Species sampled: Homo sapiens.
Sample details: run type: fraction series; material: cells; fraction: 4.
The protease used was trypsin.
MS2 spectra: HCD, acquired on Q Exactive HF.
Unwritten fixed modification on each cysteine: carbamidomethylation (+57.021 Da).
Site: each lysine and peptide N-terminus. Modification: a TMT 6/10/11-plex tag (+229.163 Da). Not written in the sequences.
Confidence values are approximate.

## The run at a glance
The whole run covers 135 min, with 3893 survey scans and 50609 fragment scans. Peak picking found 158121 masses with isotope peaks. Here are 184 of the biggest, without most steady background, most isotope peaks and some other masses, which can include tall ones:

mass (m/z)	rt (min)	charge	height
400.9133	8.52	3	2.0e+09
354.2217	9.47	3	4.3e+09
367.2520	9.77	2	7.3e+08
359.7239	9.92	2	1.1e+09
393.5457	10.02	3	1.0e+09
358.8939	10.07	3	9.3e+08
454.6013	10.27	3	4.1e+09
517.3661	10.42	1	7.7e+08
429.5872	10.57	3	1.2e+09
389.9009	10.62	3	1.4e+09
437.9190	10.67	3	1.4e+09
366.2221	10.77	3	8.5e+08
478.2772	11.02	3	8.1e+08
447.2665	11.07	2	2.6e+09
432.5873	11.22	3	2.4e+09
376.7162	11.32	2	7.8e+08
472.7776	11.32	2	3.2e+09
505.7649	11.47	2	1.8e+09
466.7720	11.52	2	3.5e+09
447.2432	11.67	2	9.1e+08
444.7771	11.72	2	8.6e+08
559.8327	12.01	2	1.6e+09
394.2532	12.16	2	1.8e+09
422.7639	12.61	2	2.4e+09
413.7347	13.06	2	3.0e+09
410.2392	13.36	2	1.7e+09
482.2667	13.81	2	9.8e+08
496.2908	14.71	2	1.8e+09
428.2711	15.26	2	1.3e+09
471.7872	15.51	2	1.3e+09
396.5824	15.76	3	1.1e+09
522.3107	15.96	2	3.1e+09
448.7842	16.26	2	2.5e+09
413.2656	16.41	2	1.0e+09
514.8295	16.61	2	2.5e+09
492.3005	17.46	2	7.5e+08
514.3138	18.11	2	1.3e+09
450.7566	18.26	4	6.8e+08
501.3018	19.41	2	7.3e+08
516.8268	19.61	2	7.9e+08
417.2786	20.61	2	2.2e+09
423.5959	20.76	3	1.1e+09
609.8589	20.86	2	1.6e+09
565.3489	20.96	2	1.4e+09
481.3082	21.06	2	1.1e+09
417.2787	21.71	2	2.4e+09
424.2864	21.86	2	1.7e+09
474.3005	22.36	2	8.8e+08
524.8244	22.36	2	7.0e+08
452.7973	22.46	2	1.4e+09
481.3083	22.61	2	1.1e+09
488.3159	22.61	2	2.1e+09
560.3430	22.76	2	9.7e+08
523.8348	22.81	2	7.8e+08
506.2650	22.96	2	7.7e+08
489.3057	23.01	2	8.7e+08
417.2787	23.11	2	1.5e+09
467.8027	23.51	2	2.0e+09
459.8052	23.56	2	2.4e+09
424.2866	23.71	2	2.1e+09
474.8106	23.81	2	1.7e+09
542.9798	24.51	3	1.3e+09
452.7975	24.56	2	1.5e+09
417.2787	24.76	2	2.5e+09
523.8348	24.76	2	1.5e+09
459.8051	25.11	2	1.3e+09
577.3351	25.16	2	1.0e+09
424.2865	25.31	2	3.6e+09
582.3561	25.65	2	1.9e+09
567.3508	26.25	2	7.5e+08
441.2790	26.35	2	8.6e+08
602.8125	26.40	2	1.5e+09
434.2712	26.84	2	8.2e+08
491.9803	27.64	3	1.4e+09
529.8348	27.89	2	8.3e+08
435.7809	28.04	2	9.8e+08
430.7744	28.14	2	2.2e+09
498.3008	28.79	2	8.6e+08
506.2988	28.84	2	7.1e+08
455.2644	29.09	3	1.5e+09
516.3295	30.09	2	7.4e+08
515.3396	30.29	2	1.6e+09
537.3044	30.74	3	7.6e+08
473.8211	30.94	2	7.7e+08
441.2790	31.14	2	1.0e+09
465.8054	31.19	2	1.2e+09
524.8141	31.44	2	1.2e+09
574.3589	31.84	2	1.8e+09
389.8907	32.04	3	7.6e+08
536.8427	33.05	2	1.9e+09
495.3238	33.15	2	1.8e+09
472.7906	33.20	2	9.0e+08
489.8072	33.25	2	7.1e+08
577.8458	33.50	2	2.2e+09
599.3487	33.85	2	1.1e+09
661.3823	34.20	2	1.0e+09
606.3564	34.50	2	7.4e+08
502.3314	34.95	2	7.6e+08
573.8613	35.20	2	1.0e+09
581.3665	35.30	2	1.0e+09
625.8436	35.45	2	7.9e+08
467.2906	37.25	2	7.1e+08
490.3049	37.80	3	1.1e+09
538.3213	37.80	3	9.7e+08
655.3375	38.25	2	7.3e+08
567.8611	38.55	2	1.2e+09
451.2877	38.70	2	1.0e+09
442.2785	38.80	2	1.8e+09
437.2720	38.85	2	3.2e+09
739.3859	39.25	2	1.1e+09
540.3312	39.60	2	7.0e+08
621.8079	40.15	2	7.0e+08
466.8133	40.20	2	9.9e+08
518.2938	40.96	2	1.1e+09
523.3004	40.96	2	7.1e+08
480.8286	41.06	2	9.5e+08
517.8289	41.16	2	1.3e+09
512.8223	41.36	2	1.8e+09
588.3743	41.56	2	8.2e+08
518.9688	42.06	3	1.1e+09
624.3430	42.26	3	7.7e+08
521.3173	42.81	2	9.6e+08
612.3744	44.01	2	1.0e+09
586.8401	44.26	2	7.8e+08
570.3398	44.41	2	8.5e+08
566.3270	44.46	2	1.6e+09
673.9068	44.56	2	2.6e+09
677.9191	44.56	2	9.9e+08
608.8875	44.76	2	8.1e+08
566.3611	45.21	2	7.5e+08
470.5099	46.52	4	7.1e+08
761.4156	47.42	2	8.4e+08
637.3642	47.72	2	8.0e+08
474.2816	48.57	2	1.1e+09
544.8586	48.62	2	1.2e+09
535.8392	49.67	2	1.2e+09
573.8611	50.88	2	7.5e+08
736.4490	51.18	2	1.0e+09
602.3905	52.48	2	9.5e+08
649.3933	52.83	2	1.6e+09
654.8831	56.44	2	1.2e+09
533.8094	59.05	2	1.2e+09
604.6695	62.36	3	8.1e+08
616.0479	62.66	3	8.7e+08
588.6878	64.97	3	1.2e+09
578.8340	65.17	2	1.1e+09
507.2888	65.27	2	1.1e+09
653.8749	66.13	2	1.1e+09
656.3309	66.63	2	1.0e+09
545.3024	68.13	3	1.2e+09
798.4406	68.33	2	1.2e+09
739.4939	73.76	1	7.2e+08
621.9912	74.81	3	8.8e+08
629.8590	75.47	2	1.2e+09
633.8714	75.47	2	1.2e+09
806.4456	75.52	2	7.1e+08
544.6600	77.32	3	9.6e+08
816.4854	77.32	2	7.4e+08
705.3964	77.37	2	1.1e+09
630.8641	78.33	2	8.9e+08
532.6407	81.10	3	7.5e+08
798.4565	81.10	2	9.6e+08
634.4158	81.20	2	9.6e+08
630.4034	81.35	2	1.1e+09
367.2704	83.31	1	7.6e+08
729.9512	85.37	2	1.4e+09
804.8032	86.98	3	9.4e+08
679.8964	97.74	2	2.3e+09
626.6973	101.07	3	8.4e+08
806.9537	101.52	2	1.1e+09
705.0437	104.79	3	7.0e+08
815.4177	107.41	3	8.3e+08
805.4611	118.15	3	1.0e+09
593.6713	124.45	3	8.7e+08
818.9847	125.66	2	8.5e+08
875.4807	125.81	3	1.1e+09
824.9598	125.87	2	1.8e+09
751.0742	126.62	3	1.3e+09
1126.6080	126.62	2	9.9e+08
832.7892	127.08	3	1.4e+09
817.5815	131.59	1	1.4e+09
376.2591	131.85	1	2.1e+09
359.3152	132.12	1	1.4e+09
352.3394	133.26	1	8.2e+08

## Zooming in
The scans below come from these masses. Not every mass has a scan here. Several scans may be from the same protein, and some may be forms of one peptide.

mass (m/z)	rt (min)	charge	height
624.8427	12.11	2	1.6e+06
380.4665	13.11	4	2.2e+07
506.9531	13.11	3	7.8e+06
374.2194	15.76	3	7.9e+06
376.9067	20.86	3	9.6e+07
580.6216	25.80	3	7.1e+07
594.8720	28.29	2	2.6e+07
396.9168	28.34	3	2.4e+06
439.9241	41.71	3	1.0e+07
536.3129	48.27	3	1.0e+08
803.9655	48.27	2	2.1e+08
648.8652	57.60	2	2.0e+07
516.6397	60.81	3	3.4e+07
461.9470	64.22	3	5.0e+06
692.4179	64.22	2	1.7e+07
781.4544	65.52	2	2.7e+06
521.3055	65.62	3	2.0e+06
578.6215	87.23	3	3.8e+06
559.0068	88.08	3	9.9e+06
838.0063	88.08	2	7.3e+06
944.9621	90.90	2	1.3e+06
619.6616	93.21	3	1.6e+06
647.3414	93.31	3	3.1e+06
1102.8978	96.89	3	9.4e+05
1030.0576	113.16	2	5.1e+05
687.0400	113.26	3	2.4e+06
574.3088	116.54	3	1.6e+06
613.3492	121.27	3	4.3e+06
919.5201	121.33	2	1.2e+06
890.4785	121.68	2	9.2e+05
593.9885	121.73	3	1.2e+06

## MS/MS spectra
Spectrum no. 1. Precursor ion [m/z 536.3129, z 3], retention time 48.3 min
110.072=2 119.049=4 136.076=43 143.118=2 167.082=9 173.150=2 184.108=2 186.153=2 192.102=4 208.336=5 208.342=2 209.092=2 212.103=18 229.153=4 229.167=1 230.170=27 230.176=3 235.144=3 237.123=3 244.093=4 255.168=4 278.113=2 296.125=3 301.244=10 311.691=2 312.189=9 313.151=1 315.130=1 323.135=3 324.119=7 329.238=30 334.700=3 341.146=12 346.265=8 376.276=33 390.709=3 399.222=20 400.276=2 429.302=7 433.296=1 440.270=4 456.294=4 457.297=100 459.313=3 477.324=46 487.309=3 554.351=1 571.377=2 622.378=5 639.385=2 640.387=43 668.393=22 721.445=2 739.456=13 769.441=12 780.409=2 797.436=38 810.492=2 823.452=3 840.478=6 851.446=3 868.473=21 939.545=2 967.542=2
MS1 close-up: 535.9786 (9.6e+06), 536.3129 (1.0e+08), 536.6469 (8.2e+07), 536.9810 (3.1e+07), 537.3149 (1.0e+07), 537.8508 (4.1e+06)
Annotation:
  136.076 immonium Y
  184.108 internal PN-CO
  212.103 internal PN
  230.170 intact tag
  244.093 internal NE
  301.244 a1
  311.691 y3-H2O(2+)
  315.130 internal NEA
  323.135 internal PNE-H2O
  329.238 b1
  341.146 internal PNE
  376.276 y1
  429.302 a2
  440.270 b2-NH3
  457.297 b2
  459.313 y2-H2O
  477.324 y2
  554.351 b3
  622.378 y3-H2O
  640.387 y3
  668.393 b4
  721.445 y4-H2O
  739.456 y4
  769.441 a5
  780.409 b5-NH3
  797.436 b5
  810.492 y5
  840.478 a6
  851.446 b6-NH3
  868.473 b6
  939.545 a7
  967.542 b7
Best candidate: VQPNEAVYTK
ID confidence: 0.99
Source protein: Glucose-6-phosphate 1-dehydrogenase (G6PD, P11413)

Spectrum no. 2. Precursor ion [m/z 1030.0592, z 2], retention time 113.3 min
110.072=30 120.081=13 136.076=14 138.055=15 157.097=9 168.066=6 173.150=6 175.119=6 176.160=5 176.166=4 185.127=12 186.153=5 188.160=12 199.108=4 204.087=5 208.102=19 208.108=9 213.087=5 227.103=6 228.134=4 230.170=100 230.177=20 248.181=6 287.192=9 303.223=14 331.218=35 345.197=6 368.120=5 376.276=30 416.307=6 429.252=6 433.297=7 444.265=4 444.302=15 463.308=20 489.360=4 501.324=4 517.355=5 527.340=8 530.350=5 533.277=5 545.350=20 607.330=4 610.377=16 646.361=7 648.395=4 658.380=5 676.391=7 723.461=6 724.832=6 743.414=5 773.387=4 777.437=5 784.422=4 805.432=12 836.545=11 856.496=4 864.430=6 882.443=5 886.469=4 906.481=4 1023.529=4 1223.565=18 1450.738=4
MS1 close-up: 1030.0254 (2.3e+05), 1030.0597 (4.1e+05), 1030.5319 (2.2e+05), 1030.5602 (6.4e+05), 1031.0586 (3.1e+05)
Annotation:
  120.081 immonium F
  230.170 intact tag
  303.223 a1
  331.218 b1
  376.276 y1
  416.307 a2
  444.302 b2
  463.308 y2
  517.355 a3
  527.340 b3-H2O
  545.350 b3
  610.377 y3
  648.395 a4
  658.380 b4-H2O
  676.391 b4
  723.461 y4
  777.437 a5
  805.432 b5
  836.545 y5
  906.481 b6
  1223.565 b9
Best candidate: TITMETSDDLLFSK
ID confidence: 0.99
Source protein: DnaJ homolog subfamily C member 13 (DNAJC13, O75165)

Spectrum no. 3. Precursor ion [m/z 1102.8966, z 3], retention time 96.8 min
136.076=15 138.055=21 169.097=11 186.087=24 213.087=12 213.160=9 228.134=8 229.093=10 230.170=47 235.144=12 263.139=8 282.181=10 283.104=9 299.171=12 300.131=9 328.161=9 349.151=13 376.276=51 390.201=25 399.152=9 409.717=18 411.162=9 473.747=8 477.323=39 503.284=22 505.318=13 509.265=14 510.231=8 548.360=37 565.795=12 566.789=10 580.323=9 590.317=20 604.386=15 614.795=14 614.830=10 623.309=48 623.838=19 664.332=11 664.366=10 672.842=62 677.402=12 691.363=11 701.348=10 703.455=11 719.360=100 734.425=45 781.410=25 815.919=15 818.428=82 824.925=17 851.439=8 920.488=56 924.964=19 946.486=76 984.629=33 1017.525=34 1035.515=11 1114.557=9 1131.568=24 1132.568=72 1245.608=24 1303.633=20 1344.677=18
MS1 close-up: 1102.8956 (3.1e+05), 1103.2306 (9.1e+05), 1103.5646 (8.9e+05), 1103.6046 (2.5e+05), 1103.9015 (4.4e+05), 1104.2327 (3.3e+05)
Annotation:
  136.076 immonium Y
  186.087 internal AN
  213.087 internal PD
  213.160 internal VL
  228.134 internal VQ
  229.093 internal NN
  230.170 intact tag
  235.144 internal YV-CO
  263.139 internal YV
  299.171 internal VQA
  300.131 internal ANN
  328.161 internal NNV
  349.151 internal GQY
  376.276 y1
  390.201 b1
  399.152 internal PDGE
  477.323 y2
  503.284 b2
  548.360 y3
  566.789 y9(2+)
  590.317 b3
  677.402 y4
  691.363 a4
  701.348 b4-H2O
  719.360 b4
  734.425 y5
  818.428 b5
  920.488 y7
  946.486 b6
  1017.525 b7
  1035.515 y8
  1131.568 b8
  1132.568 y9
  1245.608 b9
  1303.633 y11
  1344.677 b10
Best candidate: CISEVQANNVVLGQYVGNPDGEGEATK
ID confidence: 0.99
Source protein: Glucose-6-phosphate 1-dehydrogenase (G6PD, P11413)

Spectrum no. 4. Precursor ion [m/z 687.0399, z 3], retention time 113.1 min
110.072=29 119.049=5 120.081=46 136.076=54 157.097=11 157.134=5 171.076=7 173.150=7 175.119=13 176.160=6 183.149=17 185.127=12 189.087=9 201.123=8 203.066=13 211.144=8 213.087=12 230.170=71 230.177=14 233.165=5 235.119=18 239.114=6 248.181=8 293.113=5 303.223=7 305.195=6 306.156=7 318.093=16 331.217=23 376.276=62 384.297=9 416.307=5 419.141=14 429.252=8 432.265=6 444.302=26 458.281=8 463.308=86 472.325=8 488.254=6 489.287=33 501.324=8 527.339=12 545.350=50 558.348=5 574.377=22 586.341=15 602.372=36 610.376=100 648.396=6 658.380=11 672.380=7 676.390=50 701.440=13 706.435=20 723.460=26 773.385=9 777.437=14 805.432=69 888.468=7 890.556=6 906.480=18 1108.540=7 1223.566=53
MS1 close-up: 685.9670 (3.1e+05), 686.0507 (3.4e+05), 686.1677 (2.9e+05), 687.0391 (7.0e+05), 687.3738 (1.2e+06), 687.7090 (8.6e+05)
The same neutral mass as scan 2, at another charge and at about the same time. Shared peaks include scan 2's b4, b5, b6, b9, y1, y2, y3 and y4.
Annotation:
  120.081 immonium F
  171.076 internal TS-H2O
  189.087 internal TS
  203.066 internal SD
  230.170 intact tag
  303.223 a1
  318.093 internal SDD
  331.217 b1
  376.276 y1
  416.307 a2
  419.141 internal TSDD
  444.302 b2
  463.308 y2
  527.339 b3-H2O
  545.350 b3
  610.376 y3
  648.396 a4
  658.380 b4-H2O
  676.390 b4
  706.435 y4-NH3
  723.460 y4
  777.437 a5
  805.432 b5
  888.468 b6-H2O
  906.480 b6
  1108.540 b8
  1223.566 b9
Best candidate: TITMETSDDLLFSK
ID confidence: 0.99
Source protein: DnaJ homolog subfamily C member 13 (DNAJC13, O75165)

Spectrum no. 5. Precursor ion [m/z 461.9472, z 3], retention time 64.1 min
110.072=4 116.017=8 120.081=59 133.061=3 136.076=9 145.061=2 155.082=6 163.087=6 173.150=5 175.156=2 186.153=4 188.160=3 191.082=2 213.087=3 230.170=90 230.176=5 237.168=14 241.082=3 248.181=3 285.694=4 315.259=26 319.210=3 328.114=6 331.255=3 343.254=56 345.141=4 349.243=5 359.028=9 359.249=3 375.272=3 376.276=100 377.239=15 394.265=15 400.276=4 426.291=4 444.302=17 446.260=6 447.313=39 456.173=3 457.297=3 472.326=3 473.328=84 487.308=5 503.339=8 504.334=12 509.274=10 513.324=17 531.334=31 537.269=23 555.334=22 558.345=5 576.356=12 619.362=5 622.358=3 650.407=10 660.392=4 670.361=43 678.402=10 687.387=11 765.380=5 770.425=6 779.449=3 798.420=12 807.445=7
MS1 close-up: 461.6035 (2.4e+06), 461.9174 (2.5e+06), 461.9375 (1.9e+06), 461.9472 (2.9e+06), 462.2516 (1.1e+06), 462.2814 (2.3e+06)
Annotation:
  230.170 intact tag
  237.168 y2(2+)
  315.259 a1
  328.114 internal PDD
  343.254 b1
  359.249 y1-NH3
  376.276 y1
  456.173 internal PDDQ
  473.328 y2
  555.334 b3
  670.361 b4
  770.425 a5
  798.420 b5
Best candidate: LPDDQIPK
ID confidence: 0.99
Source protein: ATP-dependent 6-phosphofructokinase, platelet type (PFKP, Q01813)

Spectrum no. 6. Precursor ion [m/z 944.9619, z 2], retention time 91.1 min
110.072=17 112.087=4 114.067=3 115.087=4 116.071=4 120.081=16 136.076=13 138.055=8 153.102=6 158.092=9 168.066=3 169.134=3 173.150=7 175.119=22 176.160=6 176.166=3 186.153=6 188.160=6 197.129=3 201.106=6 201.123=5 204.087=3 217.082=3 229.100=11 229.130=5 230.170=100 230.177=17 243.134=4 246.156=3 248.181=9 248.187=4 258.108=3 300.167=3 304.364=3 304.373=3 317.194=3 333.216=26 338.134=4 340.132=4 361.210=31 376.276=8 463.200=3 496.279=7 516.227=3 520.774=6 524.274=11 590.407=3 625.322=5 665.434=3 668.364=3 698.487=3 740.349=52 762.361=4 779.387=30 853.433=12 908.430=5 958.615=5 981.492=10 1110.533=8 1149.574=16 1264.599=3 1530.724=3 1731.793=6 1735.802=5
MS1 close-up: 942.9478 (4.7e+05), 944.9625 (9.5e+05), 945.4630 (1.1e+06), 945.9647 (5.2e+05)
Annotation:
  112.087 immonium R-NH3
  120.081 immonium F
  136.076 immonium Y
  158.092 y1-NH3
  175.119 y1
  201.106 internal PM-CO
  217.082 internal TD
  229.100 internal PM
  229.130 y2-NH3
  230.170 intact tag
  246.156 y2
  258.108 internal QE
  300.167 y3-NH3
  317.194 y3
  333.216 a1
  361.210 b1
  463.200 internal PMFS
  496.279 a2
  524.274 b2
  625.322 b3
  740.349 b4
  762.361 y7-NH3
  779.387 y7
  853.433 b5
  908.430 y8
  981.492 b6
  1110.533 b7
  1149.574 y10
  1264.599 y11
Best candidate: MYTDIQEPMFSAAR
ID confidence: 0.99
Source protein: Ubiquilin-4 (UBQLN4, Q9NRR5)

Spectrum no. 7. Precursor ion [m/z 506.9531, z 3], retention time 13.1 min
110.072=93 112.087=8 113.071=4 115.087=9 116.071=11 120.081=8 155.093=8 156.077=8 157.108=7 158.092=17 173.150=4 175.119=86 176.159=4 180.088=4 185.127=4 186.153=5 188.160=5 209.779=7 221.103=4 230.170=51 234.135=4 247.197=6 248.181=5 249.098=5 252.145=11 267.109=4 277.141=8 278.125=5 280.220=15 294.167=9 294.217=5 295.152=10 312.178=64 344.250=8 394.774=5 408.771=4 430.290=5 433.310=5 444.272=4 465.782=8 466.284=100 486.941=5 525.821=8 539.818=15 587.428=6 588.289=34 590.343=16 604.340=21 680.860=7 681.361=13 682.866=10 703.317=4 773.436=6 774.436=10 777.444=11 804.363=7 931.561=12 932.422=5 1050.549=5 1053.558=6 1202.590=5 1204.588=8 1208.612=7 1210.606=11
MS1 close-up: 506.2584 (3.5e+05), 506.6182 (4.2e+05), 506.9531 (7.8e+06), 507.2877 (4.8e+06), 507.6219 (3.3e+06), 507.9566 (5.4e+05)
Annotation:
  110.072 immonium H
  112.087 immonium R-NH3
  120.081 immonium F
  157.108 y1-H2O
  158.092 y1-NH3
  175.119 y1
  230.170 intact tag
  249.098 internal EH-H2O
  267.109 internal EH
  294.167 y2-H2O
  294.217 b1(2+)
  295.152 y2-NH3
  312.178 y2
  408.771 b3(2+)
  466.284 b4(2+)
  539.818 b5(2+)
  587.428 b1
  588.289 y4
  604.340 b6(2+)
  703.317 y5
  804.363 y6
  931.561 b4
  932.422 y7
Best candidate: KQTDFEHR
ID confidence: 0.99
Source protein: ATP-dependent 6-phosphofructokinase, platelet type (PFKP, Q01813)

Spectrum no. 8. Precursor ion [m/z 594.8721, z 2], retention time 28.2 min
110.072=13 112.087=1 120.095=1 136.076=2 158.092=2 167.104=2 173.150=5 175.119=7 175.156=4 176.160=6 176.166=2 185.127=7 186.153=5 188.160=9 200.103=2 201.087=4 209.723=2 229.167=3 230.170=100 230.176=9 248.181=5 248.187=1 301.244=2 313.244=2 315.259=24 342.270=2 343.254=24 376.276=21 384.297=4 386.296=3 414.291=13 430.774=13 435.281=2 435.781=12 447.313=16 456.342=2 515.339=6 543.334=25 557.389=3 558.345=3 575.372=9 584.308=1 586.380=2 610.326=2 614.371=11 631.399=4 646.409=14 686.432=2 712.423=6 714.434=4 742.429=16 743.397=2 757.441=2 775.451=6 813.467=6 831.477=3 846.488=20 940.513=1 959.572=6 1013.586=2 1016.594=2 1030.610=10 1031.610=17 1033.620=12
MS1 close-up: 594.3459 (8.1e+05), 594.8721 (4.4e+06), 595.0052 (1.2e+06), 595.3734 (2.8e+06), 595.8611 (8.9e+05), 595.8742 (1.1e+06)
Annotation:
  200.103 internal AQ
  201.087 internal AE
  230.170 intact tag
  315.259 a1
  343.254 b1
  376.276 y1
  386.296 a2
  414.291 b2
  447.313 y2
  515.339 a3
  543.334 b3
  558.345 y3-NH3
  575.372 y3
  586.380 a4
  614.371 b4
  646.409 y4
  714.434 a5
  742.429 b5
  757.441 y5-H2O
  775.451 y5
  813.467 b6
  846.488 y6
Best candidate: IAEAQAK
ID confidence: 0.99
Source protein: Arginine and glutamate-rich protein 1 (ARGLU1, Q9NWB6)

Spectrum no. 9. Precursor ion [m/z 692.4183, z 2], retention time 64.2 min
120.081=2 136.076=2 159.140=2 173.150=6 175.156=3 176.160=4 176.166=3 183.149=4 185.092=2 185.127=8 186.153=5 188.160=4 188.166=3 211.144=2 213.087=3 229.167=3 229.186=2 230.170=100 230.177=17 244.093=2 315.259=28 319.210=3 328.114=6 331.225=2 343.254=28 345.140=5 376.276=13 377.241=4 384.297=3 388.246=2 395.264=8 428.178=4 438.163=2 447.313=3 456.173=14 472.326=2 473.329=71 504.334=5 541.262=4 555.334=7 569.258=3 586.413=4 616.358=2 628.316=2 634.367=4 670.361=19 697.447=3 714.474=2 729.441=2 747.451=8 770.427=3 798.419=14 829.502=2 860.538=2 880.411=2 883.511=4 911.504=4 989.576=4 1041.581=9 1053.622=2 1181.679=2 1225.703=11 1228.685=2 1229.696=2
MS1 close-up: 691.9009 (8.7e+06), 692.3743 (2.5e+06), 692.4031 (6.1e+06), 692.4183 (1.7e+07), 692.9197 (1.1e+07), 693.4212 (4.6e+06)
The same neutral mass as scan 5, at another charge and at about the same time. Recurring here: scan 5's b1, b3, b4, b5, y1 and y2.
Annotation:
  183.149 internal IP-CO
  185.092 internal PD-CO
  211.144 internal IP
  213.087 internal PD
  230.170 intact tag
  244.093 internal DQ
  315.259 a1
  328.114 internal PDD
  343.254 b1
  376.276 y1
  456.173 internal PDDQ
  473.329 y2
  555.334 b3
  569.258 internal PDDQI
  586.413 y3
  670.361 b4
  697.447 y4-NH3
  714.474 y4
  770.427 a5
  798.419 b5
  829.502 y5
  883.511 a6
  911.504 b6
  1041.581 y7
Best candidate: LPDDQIPK
ID confidence: 0.99
Source protein: ATP-dependent 6-phosphofructokinase, platelet type (PFKP, Q01813)

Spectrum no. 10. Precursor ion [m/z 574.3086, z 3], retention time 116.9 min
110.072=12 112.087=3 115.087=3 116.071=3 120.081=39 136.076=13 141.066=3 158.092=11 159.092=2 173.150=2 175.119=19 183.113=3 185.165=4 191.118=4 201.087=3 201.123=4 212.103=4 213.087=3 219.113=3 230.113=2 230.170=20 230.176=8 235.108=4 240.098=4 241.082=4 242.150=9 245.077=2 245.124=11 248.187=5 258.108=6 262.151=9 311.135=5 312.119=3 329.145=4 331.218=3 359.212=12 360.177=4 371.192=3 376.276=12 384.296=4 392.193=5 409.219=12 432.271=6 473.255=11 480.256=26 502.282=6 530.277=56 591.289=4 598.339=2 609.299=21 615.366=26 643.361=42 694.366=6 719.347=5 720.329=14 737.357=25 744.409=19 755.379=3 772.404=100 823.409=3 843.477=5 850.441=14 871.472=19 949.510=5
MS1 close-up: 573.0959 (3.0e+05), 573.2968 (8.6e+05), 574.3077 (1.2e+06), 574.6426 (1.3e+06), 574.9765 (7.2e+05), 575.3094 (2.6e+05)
Annotation:
  112.087 immonium R-NH3
  120.081 immonium F
  158.092 y1-NH3
  175.119 y1
  191.118 internal AF-CO
  201.087 internal EA
  219.113 internal AF
  230.113 internal QE-CO
  230.170 intact tag
  235.108 internal FS
  240.098 internal QE-H2O
  242.150 internal LQ
  245.124 y2-NH3
  258.108 internal QE
  262.151 y2
  311.135 internal QEA-H2O
  329.145 internal QEA
  331.218 a1
  359.212 b1
  360.177 y6-H2O(2+)
  371.192 internal LQE
  392.193 y3-NH3
  409.219 y3
  473.255 b2
  480.256 y4
  502.282 a3
  530.277 b3
  591.289 y5-H2O
  609.299 y5
  615.366 a4
  643.361 b4
  719.347 y6-H2O
  720.329 y6-NH3
  737.357 y6
  744.409 a5
  755.379 b5-NH3
  772.404 b5
  843.477 a6
  850.441 y7
  871.472 b6
  949.510 y8
Best candidate: ENGLEVLQEAFSR
ID confidence: 0.99
Source protein: DnaJ homolog subfamily C member 13 (DNAJC13, O75165)

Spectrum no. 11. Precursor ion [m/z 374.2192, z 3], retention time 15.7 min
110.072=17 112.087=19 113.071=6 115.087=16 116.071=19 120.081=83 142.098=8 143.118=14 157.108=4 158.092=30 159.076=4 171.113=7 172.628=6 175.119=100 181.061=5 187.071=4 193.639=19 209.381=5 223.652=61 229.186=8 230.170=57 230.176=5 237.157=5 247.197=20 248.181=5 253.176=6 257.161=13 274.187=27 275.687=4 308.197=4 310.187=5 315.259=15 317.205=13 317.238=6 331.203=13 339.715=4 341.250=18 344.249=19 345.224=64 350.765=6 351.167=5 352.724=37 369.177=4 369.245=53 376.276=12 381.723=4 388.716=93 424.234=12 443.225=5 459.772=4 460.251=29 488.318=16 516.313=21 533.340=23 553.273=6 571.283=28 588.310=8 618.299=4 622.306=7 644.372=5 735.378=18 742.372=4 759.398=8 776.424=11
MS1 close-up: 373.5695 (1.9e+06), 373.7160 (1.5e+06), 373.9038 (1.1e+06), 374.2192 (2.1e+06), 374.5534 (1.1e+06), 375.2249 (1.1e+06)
Annotation:
  112.087 immonium R-NH3
  120.081 immonium F
  143.118 internal AV-CO
  157.108 y1-H2O
  158.092 y1-NH3
  159.076 internal DA-CO
  171.113 internal AV
  175.119 y1
  187.071 internal DA
  193.639 b1(2+)
  230.170 intact tag
  257.161 y2-NH3
  274.187 y2
  331.203 b3(2+)
  345.224 y3
  388.716 b4(2+)
  424.234 b5(2+)
  443.225 y4-NH3
  460.251 y4
  516.313 b2-NH3
  533.340 b2
  571.283 y5-NH3
  588.310 y5
  644.372 b3-NH3
  735.378 y6
  759.398 b4-NH3
  776.424 b4
Best candidate: RFQDAVR
ID confidence: 0.99
Source protein: ATP-dependent 6-phosphofructokinase, platelet type (PFKP, Q01813)

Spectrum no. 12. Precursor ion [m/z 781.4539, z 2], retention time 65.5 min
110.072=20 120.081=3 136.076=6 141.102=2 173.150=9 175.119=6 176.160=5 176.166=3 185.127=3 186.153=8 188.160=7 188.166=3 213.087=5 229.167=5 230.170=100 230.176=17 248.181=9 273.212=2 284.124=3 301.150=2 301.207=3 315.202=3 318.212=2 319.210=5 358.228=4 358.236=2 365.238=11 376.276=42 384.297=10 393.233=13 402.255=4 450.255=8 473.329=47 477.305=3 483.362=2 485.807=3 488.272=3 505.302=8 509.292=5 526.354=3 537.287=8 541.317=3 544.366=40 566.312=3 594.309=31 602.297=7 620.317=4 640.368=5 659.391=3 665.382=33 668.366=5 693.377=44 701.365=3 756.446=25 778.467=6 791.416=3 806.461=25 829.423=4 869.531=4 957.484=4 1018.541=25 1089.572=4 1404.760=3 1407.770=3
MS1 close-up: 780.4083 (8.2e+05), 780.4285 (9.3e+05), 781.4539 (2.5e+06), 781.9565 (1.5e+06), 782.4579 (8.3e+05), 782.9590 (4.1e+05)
Annotation:
  136.076 immonium Y
  213.087 internal PD
  230.170 intact tag
  284.124 internal PDA
  301.150 internal GSGV
  365.238 a1
  376.276 y1
  393.233 b1
  450.255 b2
  473.329 y2
  509.292 a3
  526.354 y3-H2O
  537.287 b3
  544.366 y3
  566.312 a4
  594.309 b4
  659.391 y4
  665.382 a5
  693.377 b5
  756.446 y5
  778.467 a6
  806.461 b6
  869.531 y6
  1018.541 b8
  1089.572 b9
Best candidate: YGSGVLPDAPK
ID confidence: 0.99
Source protein: RNA polymerase-associated protein RTF1 homolog (RTF1, Q92541)

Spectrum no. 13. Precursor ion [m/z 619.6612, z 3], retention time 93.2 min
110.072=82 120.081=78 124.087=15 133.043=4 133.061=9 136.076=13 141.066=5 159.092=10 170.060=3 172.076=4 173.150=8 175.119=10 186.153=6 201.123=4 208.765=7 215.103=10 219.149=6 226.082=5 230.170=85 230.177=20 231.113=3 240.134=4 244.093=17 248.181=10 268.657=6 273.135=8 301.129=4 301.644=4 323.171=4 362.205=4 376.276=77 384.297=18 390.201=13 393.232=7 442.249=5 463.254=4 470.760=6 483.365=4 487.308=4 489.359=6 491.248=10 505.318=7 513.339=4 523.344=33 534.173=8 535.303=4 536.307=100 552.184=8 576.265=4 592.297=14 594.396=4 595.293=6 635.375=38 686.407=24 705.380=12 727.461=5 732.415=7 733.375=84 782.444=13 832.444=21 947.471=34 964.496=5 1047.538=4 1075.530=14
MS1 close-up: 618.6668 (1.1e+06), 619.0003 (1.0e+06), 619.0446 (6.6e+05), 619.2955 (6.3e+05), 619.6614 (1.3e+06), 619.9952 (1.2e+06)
Annotation:
  120.081 immonium F
  133.043 immonium C(cam)
  215.103 internal VD
  230.170 intact tag
  244.093 internal DQ
  268.657 y2(2+)
  362.205 a1
  376.276 y1
  390.201 b1
  463.254 a2
  491.248 b2
  536.307 y2
  592.297 a3
  635.375 y3
  705.380 a4
  733.375 b4
  782.444 y4
  832.444 b5
  947.471 b6
  1047.538 a7
  1075.530 b7
Best candidate: CTEIVDQFVCK
ID confidence: 0.99
Source protein: Protein Wnt-5a (WNT5A, P41221)

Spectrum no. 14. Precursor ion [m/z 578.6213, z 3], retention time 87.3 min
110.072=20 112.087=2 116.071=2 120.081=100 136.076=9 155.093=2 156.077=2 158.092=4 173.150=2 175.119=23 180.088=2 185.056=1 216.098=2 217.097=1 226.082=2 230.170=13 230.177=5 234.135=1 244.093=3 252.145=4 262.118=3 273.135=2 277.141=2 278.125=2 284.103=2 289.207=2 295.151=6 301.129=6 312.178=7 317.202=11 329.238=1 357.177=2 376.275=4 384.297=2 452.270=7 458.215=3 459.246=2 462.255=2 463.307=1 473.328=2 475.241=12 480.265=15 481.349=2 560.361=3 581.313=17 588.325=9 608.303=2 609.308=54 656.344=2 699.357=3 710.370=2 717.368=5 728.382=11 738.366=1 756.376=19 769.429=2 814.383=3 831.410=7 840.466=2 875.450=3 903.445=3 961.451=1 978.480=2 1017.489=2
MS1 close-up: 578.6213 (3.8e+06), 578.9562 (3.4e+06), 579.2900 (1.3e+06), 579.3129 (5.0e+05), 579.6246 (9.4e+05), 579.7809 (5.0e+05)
Annotation:
  110.072 immonium H
  112.087 immonium R-NH3
  120.081 immonium F
  136.076 immonium Y
  158.092 y1-NH3
  175.119 y1
  216.098 internal NE-CO
  226.082 internal NE-H2O
  230.170 intact tag
  244.093 internal NE
  262.118 internal FN
  273.135 internal YH-CO
  289.207 a1
  295.151 y2-NH3
  301.129 internal YH
  312.178 y2
  317.202 b1
  357.177 internal NEL
  452.270 a2
  458.215 y3-NH3
  462.255 b2-H2O
  475.241 y3
  480.265 b2
  581.313 a3
  588.325 y4
  609.308 b3
  699.357 y5-H2O
  717.368 y5
  728.382 a4
  738.366 b4-H2O
  756.376 b4
  814.383 y6-NH3
  831.410 y6
  875.450 a5
  903.445 b5
  961.451 y7-NH3
  978.480 y7
  1017.489 b6
Best candidate: SYEFFNELYHR
ID confidence: 0.99
Source protein: DnaJ homolog subfamily C member 13 (DNAJC13, O75165)

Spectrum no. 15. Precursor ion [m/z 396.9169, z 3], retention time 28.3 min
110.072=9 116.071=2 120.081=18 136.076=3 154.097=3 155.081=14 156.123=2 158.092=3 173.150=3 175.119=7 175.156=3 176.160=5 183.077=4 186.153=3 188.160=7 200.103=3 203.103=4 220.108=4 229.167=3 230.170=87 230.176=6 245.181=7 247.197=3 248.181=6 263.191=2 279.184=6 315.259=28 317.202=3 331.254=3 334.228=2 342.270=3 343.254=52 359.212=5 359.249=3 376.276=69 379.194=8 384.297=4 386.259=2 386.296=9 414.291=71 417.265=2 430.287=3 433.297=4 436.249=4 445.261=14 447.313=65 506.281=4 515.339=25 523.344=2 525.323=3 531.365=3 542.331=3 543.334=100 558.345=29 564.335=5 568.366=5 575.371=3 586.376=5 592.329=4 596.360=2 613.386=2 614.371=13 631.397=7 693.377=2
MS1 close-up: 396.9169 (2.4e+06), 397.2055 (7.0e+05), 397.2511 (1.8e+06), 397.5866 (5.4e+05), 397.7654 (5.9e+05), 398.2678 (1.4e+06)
The same neutral mass as scan 8, in a different charge state and at about the same time. The peaks in common include that scan's b1, b2, b3, b4, y1, y2 and y3.
Annotation:
  200.103 internal AQ
  230.170 intact tag
  315.259 a1
  343.254 b1
  359.249 y1-NH3
  376.276 y1
  386.296 a2
  414.291 b2
  430.287 y2-NH3
  447.313 y2
  515.339 a3
  525.323 b3-H2O
  543.334 b3
  558.345 y3-NH3
  575.371 y3
  586.376 a4
  596.360 b4-H2O
  614.371 b4
Best candidate: IAEAQAK
ID confidence: 0.98
Source protein: Arginine and glutamate-rich protein 1 (ARGLU1, Q9NWB6)

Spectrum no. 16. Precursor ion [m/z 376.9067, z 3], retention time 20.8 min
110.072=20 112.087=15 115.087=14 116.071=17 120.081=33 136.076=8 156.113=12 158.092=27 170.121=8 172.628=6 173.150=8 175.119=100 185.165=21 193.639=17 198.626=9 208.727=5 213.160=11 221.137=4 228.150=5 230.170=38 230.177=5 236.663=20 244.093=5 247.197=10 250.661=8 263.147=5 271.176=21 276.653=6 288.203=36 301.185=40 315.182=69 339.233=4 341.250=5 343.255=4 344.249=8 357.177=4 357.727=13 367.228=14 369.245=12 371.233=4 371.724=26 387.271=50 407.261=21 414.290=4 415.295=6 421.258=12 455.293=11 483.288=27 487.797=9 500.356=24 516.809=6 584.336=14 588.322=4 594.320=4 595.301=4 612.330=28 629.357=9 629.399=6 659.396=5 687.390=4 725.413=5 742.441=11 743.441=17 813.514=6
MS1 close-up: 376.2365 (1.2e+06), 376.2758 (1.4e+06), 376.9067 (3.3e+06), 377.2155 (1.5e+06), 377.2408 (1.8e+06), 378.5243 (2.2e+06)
Annotation:
  112.087 immonium R-NH3
  158.092 y1-NH3
  175.119 y1
  185.165 internal LV-CO
  193.639 b1(2+)
  213.160 internal LV
  230.170 intact tag
  244.093 internal NE
  250.661 b2(2+)
  271.176 y2-NH3
  288.203 y2
  315.182 b3(2+)
  357.177 internal NEL
  371.233 prec-NH3(3+)
  371.724 b4(2+)
  387.271 y3
  421.258 b5(2+)
  483.288 b2-NH3
  500.356 y4
  612.330 b3-NH3
  629.357 b3
  629.399 y5
  725.413 b4-NH3
  742.441 b4
  743.441 y6
Best candidate: RNELVIR
ID confidence: 0.99
Source protein: Glucose-6-phosphate 1-dehydrogenase (G6PD, P11413)

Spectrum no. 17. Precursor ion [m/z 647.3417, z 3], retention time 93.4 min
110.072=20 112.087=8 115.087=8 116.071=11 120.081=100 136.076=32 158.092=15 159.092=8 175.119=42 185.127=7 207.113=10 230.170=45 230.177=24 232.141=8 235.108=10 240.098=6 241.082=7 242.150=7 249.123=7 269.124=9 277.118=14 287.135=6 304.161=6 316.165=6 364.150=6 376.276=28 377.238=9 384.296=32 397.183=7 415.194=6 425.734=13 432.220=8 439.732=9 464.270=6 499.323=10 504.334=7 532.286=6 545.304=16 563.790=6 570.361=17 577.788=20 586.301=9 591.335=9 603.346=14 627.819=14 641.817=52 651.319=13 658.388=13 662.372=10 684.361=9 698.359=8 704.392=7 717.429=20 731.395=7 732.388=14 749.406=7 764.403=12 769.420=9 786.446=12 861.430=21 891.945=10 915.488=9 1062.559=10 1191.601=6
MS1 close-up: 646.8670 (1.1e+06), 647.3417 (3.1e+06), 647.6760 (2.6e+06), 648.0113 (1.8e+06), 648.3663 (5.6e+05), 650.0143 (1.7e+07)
Annotation:
  112.087 immonium R-NH3
  120.081 immonium F
  158.092 y1-NH3
  175.119 y1
  230.170 intact tag
  242.150 internal QI
  249.123 internal EF-CO
  277.118 internal EF
  287.135 y2-NH3
  304.161 y2
  377.238 b1
  415.194 y3-NH3
  432.220 y3
  439.732 b5(2+)
  464.270 b2
  545.304 y4
  577.788 b7(2+)
  603.346 b3-NH3
  641.817 b8(2+)
  658.388 y5
  698.359 b9(2+)
  732.388 b4-NH3
  769.420 y6-NH3
  786.446 y6
  861.430 b5-NH3
  915.488 y7
  1062.559 y8
  1191.601 y9
Best candidate: FSREEFEQILQER
ID confidence: 0.99
Source protein: Rab-interacting lysosomal protein (RILP, Q96NA2)

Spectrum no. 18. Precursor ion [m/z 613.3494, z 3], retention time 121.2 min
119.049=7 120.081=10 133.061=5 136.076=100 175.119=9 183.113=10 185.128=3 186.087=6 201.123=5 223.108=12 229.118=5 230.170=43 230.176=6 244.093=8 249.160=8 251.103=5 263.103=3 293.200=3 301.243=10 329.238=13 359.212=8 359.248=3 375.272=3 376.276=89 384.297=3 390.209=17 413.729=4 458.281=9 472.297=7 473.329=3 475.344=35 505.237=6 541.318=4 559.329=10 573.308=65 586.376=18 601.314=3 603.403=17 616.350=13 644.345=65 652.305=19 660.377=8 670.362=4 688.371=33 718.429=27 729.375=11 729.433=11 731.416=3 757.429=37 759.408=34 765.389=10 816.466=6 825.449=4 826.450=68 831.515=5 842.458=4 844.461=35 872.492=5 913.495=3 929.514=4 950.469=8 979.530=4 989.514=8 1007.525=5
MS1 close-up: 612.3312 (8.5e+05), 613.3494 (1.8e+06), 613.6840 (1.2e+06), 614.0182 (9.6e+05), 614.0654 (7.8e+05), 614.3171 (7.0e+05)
Annotation:
  136.076 immonium Y
  183.113 internal LS-H2O
  185.128 internal AL
  201.123 internal LS
  223.108 internal SY-CO
  229.118 internal LD
  230.170 intact tag
  244.093 internal DQ
  251.103 internal SY
  301.243 a1
  329.238 b1
  359.248 y1-NH3
  376.276 y1
  458.281 b2
  475.344 y2
  573.308 b3
  586.376 y3-NH3
  603.403 y3
  616.350 a4
  644.345 b4
  718.429 y4
  729.433 a5
  757.429 b5
  816.466 a6
  826.450 b6-H2O
  831.515 y5
  844.461 b6
  979.530 a7
  989.514 b7-H2O
  1007.525 b7
Best candidate: VEDALSYLDQVK
ID confidence: 0.99
Source protein: Paired amphipathic helix protein Sin3a (SIN3A, Q96ST3)

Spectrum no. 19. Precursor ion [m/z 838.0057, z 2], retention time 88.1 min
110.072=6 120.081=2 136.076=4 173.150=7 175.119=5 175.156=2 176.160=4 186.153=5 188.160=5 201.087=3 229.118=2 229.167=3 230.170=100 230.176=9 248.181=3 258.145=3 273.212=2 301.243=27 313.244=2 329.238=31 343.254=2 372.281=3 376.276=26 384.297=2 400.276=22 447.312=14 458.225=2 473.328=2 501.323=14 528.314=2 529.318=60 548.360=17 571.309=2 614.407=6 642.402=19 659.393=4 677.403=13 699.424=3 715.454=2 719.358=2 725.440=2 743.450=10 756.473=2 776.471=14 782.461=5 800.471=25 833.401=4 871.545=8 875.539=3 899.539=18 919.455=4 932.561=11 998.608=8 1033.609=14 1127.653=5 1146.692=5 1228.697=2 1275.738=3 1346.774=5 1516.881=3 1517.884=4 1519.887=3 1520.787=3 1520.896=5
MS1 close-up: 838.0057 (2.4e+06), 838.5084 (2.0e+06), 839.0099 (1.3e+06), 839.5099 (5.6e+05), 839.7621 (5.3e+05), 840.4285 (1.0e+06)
Annotation:
  201.087 internal AE
  229.118 internal VE
  230.170 intact tag
  258.145 internal TGV
  301.243 a1
  329.238 b1
  372.281 a2
  376.276 y1
  400.276 b2
  447.312 y2
  501.323 a3
  529.318 b3
  548.360 y3
  614.407 a4
  642.402 b4
  659.393 y4-H2O
  677.403 y4
  715.454 a5
  725.440 b5-H2O
  743.450 b5
  776.471 y5
  782.461 b6-H2O
  800.471 b6
  871.545 a7
  875.539 y6
  899.539 b7
  932.561 y7
  998.608 b8
  1033.609 y8
  1127.653 b9
  1146.692 y9
  1228.697 b10
  1275.738 y10
  1346.774 y11
Best candidate: VAEITGVVETAK
ID confidence: 0.99
Source protein: RNA polymerase-associated protein RTF1 homolog (RTF1, Q92541)

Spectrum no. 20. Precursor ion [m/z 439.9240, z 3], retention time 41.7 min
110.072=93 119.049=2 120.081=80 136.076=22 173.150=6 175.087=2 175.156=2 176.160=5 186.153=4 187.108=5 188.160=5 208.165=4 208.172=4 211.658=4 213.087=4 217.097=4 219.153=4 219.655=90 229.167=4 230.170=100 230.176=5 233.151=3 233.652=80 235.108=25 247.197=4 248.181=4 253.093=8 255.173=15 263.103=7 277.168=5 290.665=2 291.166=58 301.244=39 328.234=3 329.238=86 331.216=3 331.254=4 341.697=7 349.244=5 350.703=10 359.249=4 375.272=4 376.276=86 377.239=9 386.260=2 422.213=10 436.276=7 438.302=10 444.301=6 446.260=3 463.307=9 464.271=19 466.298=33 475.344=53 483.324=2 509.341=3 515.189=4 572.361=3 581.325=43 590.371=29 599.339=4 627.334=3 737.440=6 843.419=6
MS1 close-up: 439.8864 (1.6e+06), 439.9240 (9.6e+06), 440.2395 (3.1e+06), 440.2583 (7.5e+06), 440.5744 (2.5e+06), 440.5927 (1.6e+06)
Annotation:
  110.072 immonium H
  120.081 immonium F
  230.170 intact tag
  233.652 b2(2+)
  235.108 internal DF-CO
  253.093 internal HD
  263.103 internal DF
  291.166 b3(2+)
  301.244 a1
  329.238 b1
  359.249 y1-NH3
  376.276 y1
  422.213 b5(2+)
  438.302 a2
  466.298 b2
  475.344 y2
  515.189 internal HDFD
  572.361 y3-H2O
  581.325 b3
  590.371 y3
  737.440 y4
  843.419 b5
Best candidate: VHDFDVK
ID confidence: 0.99
Source protein: RNA polymerase-associated protein RTF1 homolog (RTF1, Q92541)

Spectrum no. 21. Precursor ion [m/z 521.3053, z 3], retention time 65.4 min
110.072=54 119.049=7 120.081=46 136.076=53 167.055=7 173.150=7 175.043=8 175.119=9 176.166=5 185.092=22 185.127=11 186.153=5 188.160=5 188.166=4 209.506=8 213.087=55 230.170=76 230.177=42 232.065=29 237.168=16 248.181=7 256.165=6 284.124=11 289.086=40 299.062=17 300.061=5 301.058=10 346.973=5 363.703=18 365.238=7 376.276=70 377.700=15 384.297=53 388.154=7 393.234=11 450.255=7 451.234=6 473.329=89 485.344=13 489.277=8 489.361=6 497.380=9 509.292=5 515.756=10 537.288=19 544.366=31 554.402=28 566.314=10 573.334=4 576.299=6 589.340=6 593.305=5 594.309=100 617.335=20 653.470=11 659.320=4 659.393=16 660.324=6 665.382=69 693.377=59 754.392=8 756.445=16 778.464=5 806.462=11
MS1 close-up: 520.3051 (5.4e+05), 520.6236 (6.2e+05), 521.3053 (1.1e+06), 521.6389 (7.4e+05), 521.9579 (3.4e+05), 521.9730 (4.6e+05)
The same neutral mass as scan 12, at another charge and at about the same time. The peaks in common include scan 12's b4, b5, b6, y1, y2, y3, y4 and y5.
Annotation:
  136.076 immonium Y
  230.170 intact tag
  237.168 y2(2+)
  284.124 internal PDA
  365.238 a1
  376.276 y1
  393.234 b1
  450.255 b2
  473.329 y2
  509.292 a3
  537.288 b3
  544.366 y3
  566.314 a4
  576.299 b4-H2O
  594.309 b4
  659.393 y4
  665.382 a5
  693.377 b5
  756.445 y5
  778.464 a6
  806.462 b6
Best candidate: YGSGVLPDAPK
ID confidence: 0.99
Source protein: RNA polymerase-associated protein RTF1 homolog (RTF1, Q92541)

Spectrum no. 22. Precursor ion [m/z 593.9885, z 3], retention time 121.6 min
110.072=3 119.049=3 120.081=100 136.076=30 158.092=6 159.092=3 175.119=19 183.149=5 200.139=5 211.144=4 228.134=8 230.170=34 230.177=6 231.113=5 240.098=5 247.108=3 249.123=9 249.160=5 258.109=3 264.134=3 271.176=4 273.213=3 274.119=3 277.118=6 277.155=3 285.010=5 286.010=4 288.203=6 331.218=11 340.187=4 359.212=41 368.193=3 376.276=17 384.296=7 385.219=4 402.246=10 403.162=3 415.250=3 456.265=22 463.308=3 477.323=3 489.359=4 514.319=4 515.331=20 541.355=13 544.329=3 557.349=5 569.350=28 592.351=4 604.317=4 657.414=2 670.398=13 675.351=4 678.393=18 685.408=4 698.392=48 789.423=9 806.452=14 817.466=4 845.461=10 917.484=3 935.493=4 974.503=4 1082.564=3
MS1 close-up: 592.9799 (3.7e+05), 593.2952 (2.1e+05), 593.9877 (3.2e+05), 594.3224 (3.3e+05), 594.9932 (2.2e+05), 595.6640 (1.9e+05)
Annotation:
  120.081 immonium F
  136.076 immonium Y
  158.092 y1-NH3
  175.119 y1
  183.149 internal PL-CO
  200.139 internal LN-CO
  211.144 internal PL
  228.134 internal LN
  230.170 intact tag
  240.098 internal EQ-H2O
  249.123 internal EF-CO
  249.160 internal YL-CO
  258.109 internal EQ
  271.176 y2-NH3
  277.118 internal EF
  277.155 internal YL
  288.203 y2
  331.218 a1
  340.187 internal PLE
  359.212 b1
  385.219 y3-NH3
  402.246 y3
  456.265 b2
  515.331 y4
  541.355 a3
  569.350 b3
  670.398 a4
  678.393 y5
  698.392 b4
  789.423 y6-NH3
  806.452 y6
  817.466 a5
  845.461 b5
  917.484 y7-H2O
  935.493 y7
  974.503 b6
  1082.564 y8
Best candidate: EPLEFEQYLNLR
ID confidence: 0.99
Source protein: DnaJ homolog subfamily C member 13 (DNAJC13, O75165)

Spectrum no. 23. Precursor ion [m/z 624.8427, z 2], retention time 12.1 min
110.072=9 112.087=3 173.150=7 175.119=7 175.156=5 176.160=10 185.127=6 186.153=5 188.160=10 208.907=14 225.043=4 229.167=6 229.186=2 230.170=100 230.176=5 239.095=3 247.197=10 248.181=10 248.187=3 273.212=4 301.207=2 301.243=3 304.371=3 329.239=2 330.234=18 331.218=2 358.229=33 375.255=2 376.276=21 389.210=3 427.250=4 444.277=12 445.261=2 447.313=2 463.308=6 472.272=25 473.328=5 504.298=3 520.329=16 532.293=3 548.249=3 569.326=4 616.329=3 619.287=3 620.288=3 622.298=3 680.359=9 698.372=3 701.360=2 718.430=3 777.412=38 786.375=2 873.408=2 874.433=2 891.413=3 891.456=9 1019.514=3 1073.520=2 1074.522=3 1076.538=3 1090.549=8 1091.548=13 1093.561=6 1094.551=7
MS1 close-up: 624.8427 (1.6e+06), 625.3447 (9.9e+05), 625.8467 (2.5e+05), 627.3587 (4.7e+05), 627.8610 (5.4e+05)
Annotation:
  230.170 intact tag
  330.234 a1
  358.229 b1
  376.276 y1
  389.210 y5(2+)
  444.277 a2
  463.308 y2
  472.272 b2
  520.329 y3
  569.326 b3
  616.329 prec-NH3(2+)
  680.359 y4
  777.412 y5
  786.375 b5
  873.408 b6
  874.433 y6-NH3
  891.456 y6
Best candidate: QNPCGSK
ID confidence: 0.99
Source protein: Cyclin-dependent kinase inhibitor 1 (CDKN1A, P38936)

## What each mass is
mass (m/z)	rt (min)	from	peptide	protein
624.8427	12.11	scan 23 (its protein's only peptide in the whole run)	QNPCGSK	CDKN1A (rests on one peptide)
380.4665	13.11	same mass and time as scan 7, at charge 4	KQTDFEHR	PFKP
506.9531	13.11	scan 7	KQTDFEHR	PFKP
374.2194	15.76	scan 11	RFQDAVR	PFKP
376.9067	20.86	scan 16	RNELVIR	G6PD
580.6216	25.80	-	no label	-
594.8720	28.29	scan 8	IAEAQAK	ARGLU1
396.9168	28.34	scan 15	IAEAQAK	ARGLU1
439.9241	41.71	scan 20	VHDFDVK	RTF1
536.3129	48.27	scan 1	VQPNEAVYTK	G6PD
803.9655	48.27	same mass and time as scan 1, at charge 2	VQPNEAVYTK	G6PD
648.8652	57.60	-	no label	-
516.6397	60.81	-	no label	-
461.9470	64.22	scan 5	LPDDQIPK	PFKP
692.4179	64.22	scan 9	LPDDQIPK	PFKP
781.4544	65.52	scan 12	YGSGVLPDAPK	RTF1
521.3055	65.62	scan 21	YGSGVLPDAPK	RTF1
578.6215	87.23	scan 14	SYEFFNELYHR	DNAJC13
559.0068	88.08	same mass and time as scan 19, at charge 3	VAEITGVVETAK	RTF1
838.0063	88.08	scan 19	VAEITGVVETAK	RTF1
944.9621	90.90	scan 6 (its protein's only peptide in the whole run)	MYTDIQEPMFSAAR	UBQLN4 (rests on one peptide)
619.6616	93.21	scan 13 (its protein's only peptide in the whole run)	CTEIVDQFVCK	WNT5A (rests on one peptide)
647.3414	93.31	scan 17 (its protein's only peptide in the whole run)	FSREEFEQILQER	RILP (rests on one peptide)
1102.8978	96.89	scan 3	CISEVQANNVVLGQYVGNPDGEGEATK	G6PD
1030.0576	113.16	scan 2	TITMETSDDLLFSK	DNAJC13
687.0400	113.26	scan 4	TITMETSDDLLFSK	DNAJC13
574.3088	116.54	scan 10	ENGLEVLQEAFSR	DNAJC13
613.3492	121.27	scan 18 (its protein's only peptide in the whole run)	VEDALSYLDQVK	SIN3A (rests on one peptide)
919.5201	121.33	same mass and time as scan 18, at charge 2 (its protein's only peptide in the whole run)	VEDALSYLDQVK	SIN3A (rests on one peptide)
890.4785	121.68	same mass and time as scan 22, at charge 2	EPLEFEQYLNLR	DNAJC13
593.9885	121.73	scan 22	EPLEFEQYLNLR	DNAJC13

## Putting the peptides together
- Scans 1, 3 and 16: 3 peptides of Glucose-6-phosphate 1-dehydrogenase (G6PD, P11413). These scans cover residues 294-320 and 387-403 of its 515 residues.
- Scans 2, 4, 10, 14 and 22: 4 peptides of DnaJ homolog subfamily C member 13 (DNAJC13, O75165). These scans cover residues 211-222, 850-860, 1401-1414 and 1443-1455 of its 2243 residues.
- Scans 5, 7, 9 and 11: 3 peptides of ATP-dependent 6-phosphofructokinase, platelet type (PFKP, Q01813). These scans cover residues 375-381, 401-408 and 737-744 of its 784 residues.
- Scans 12, 19, 20 and 21: 3 peptides of RNA polymerase-associated protein RTF1 homolog (RTF1, Q92541). These scans cover residues 402-413, 624-634 and 661-667 of its 710 residues.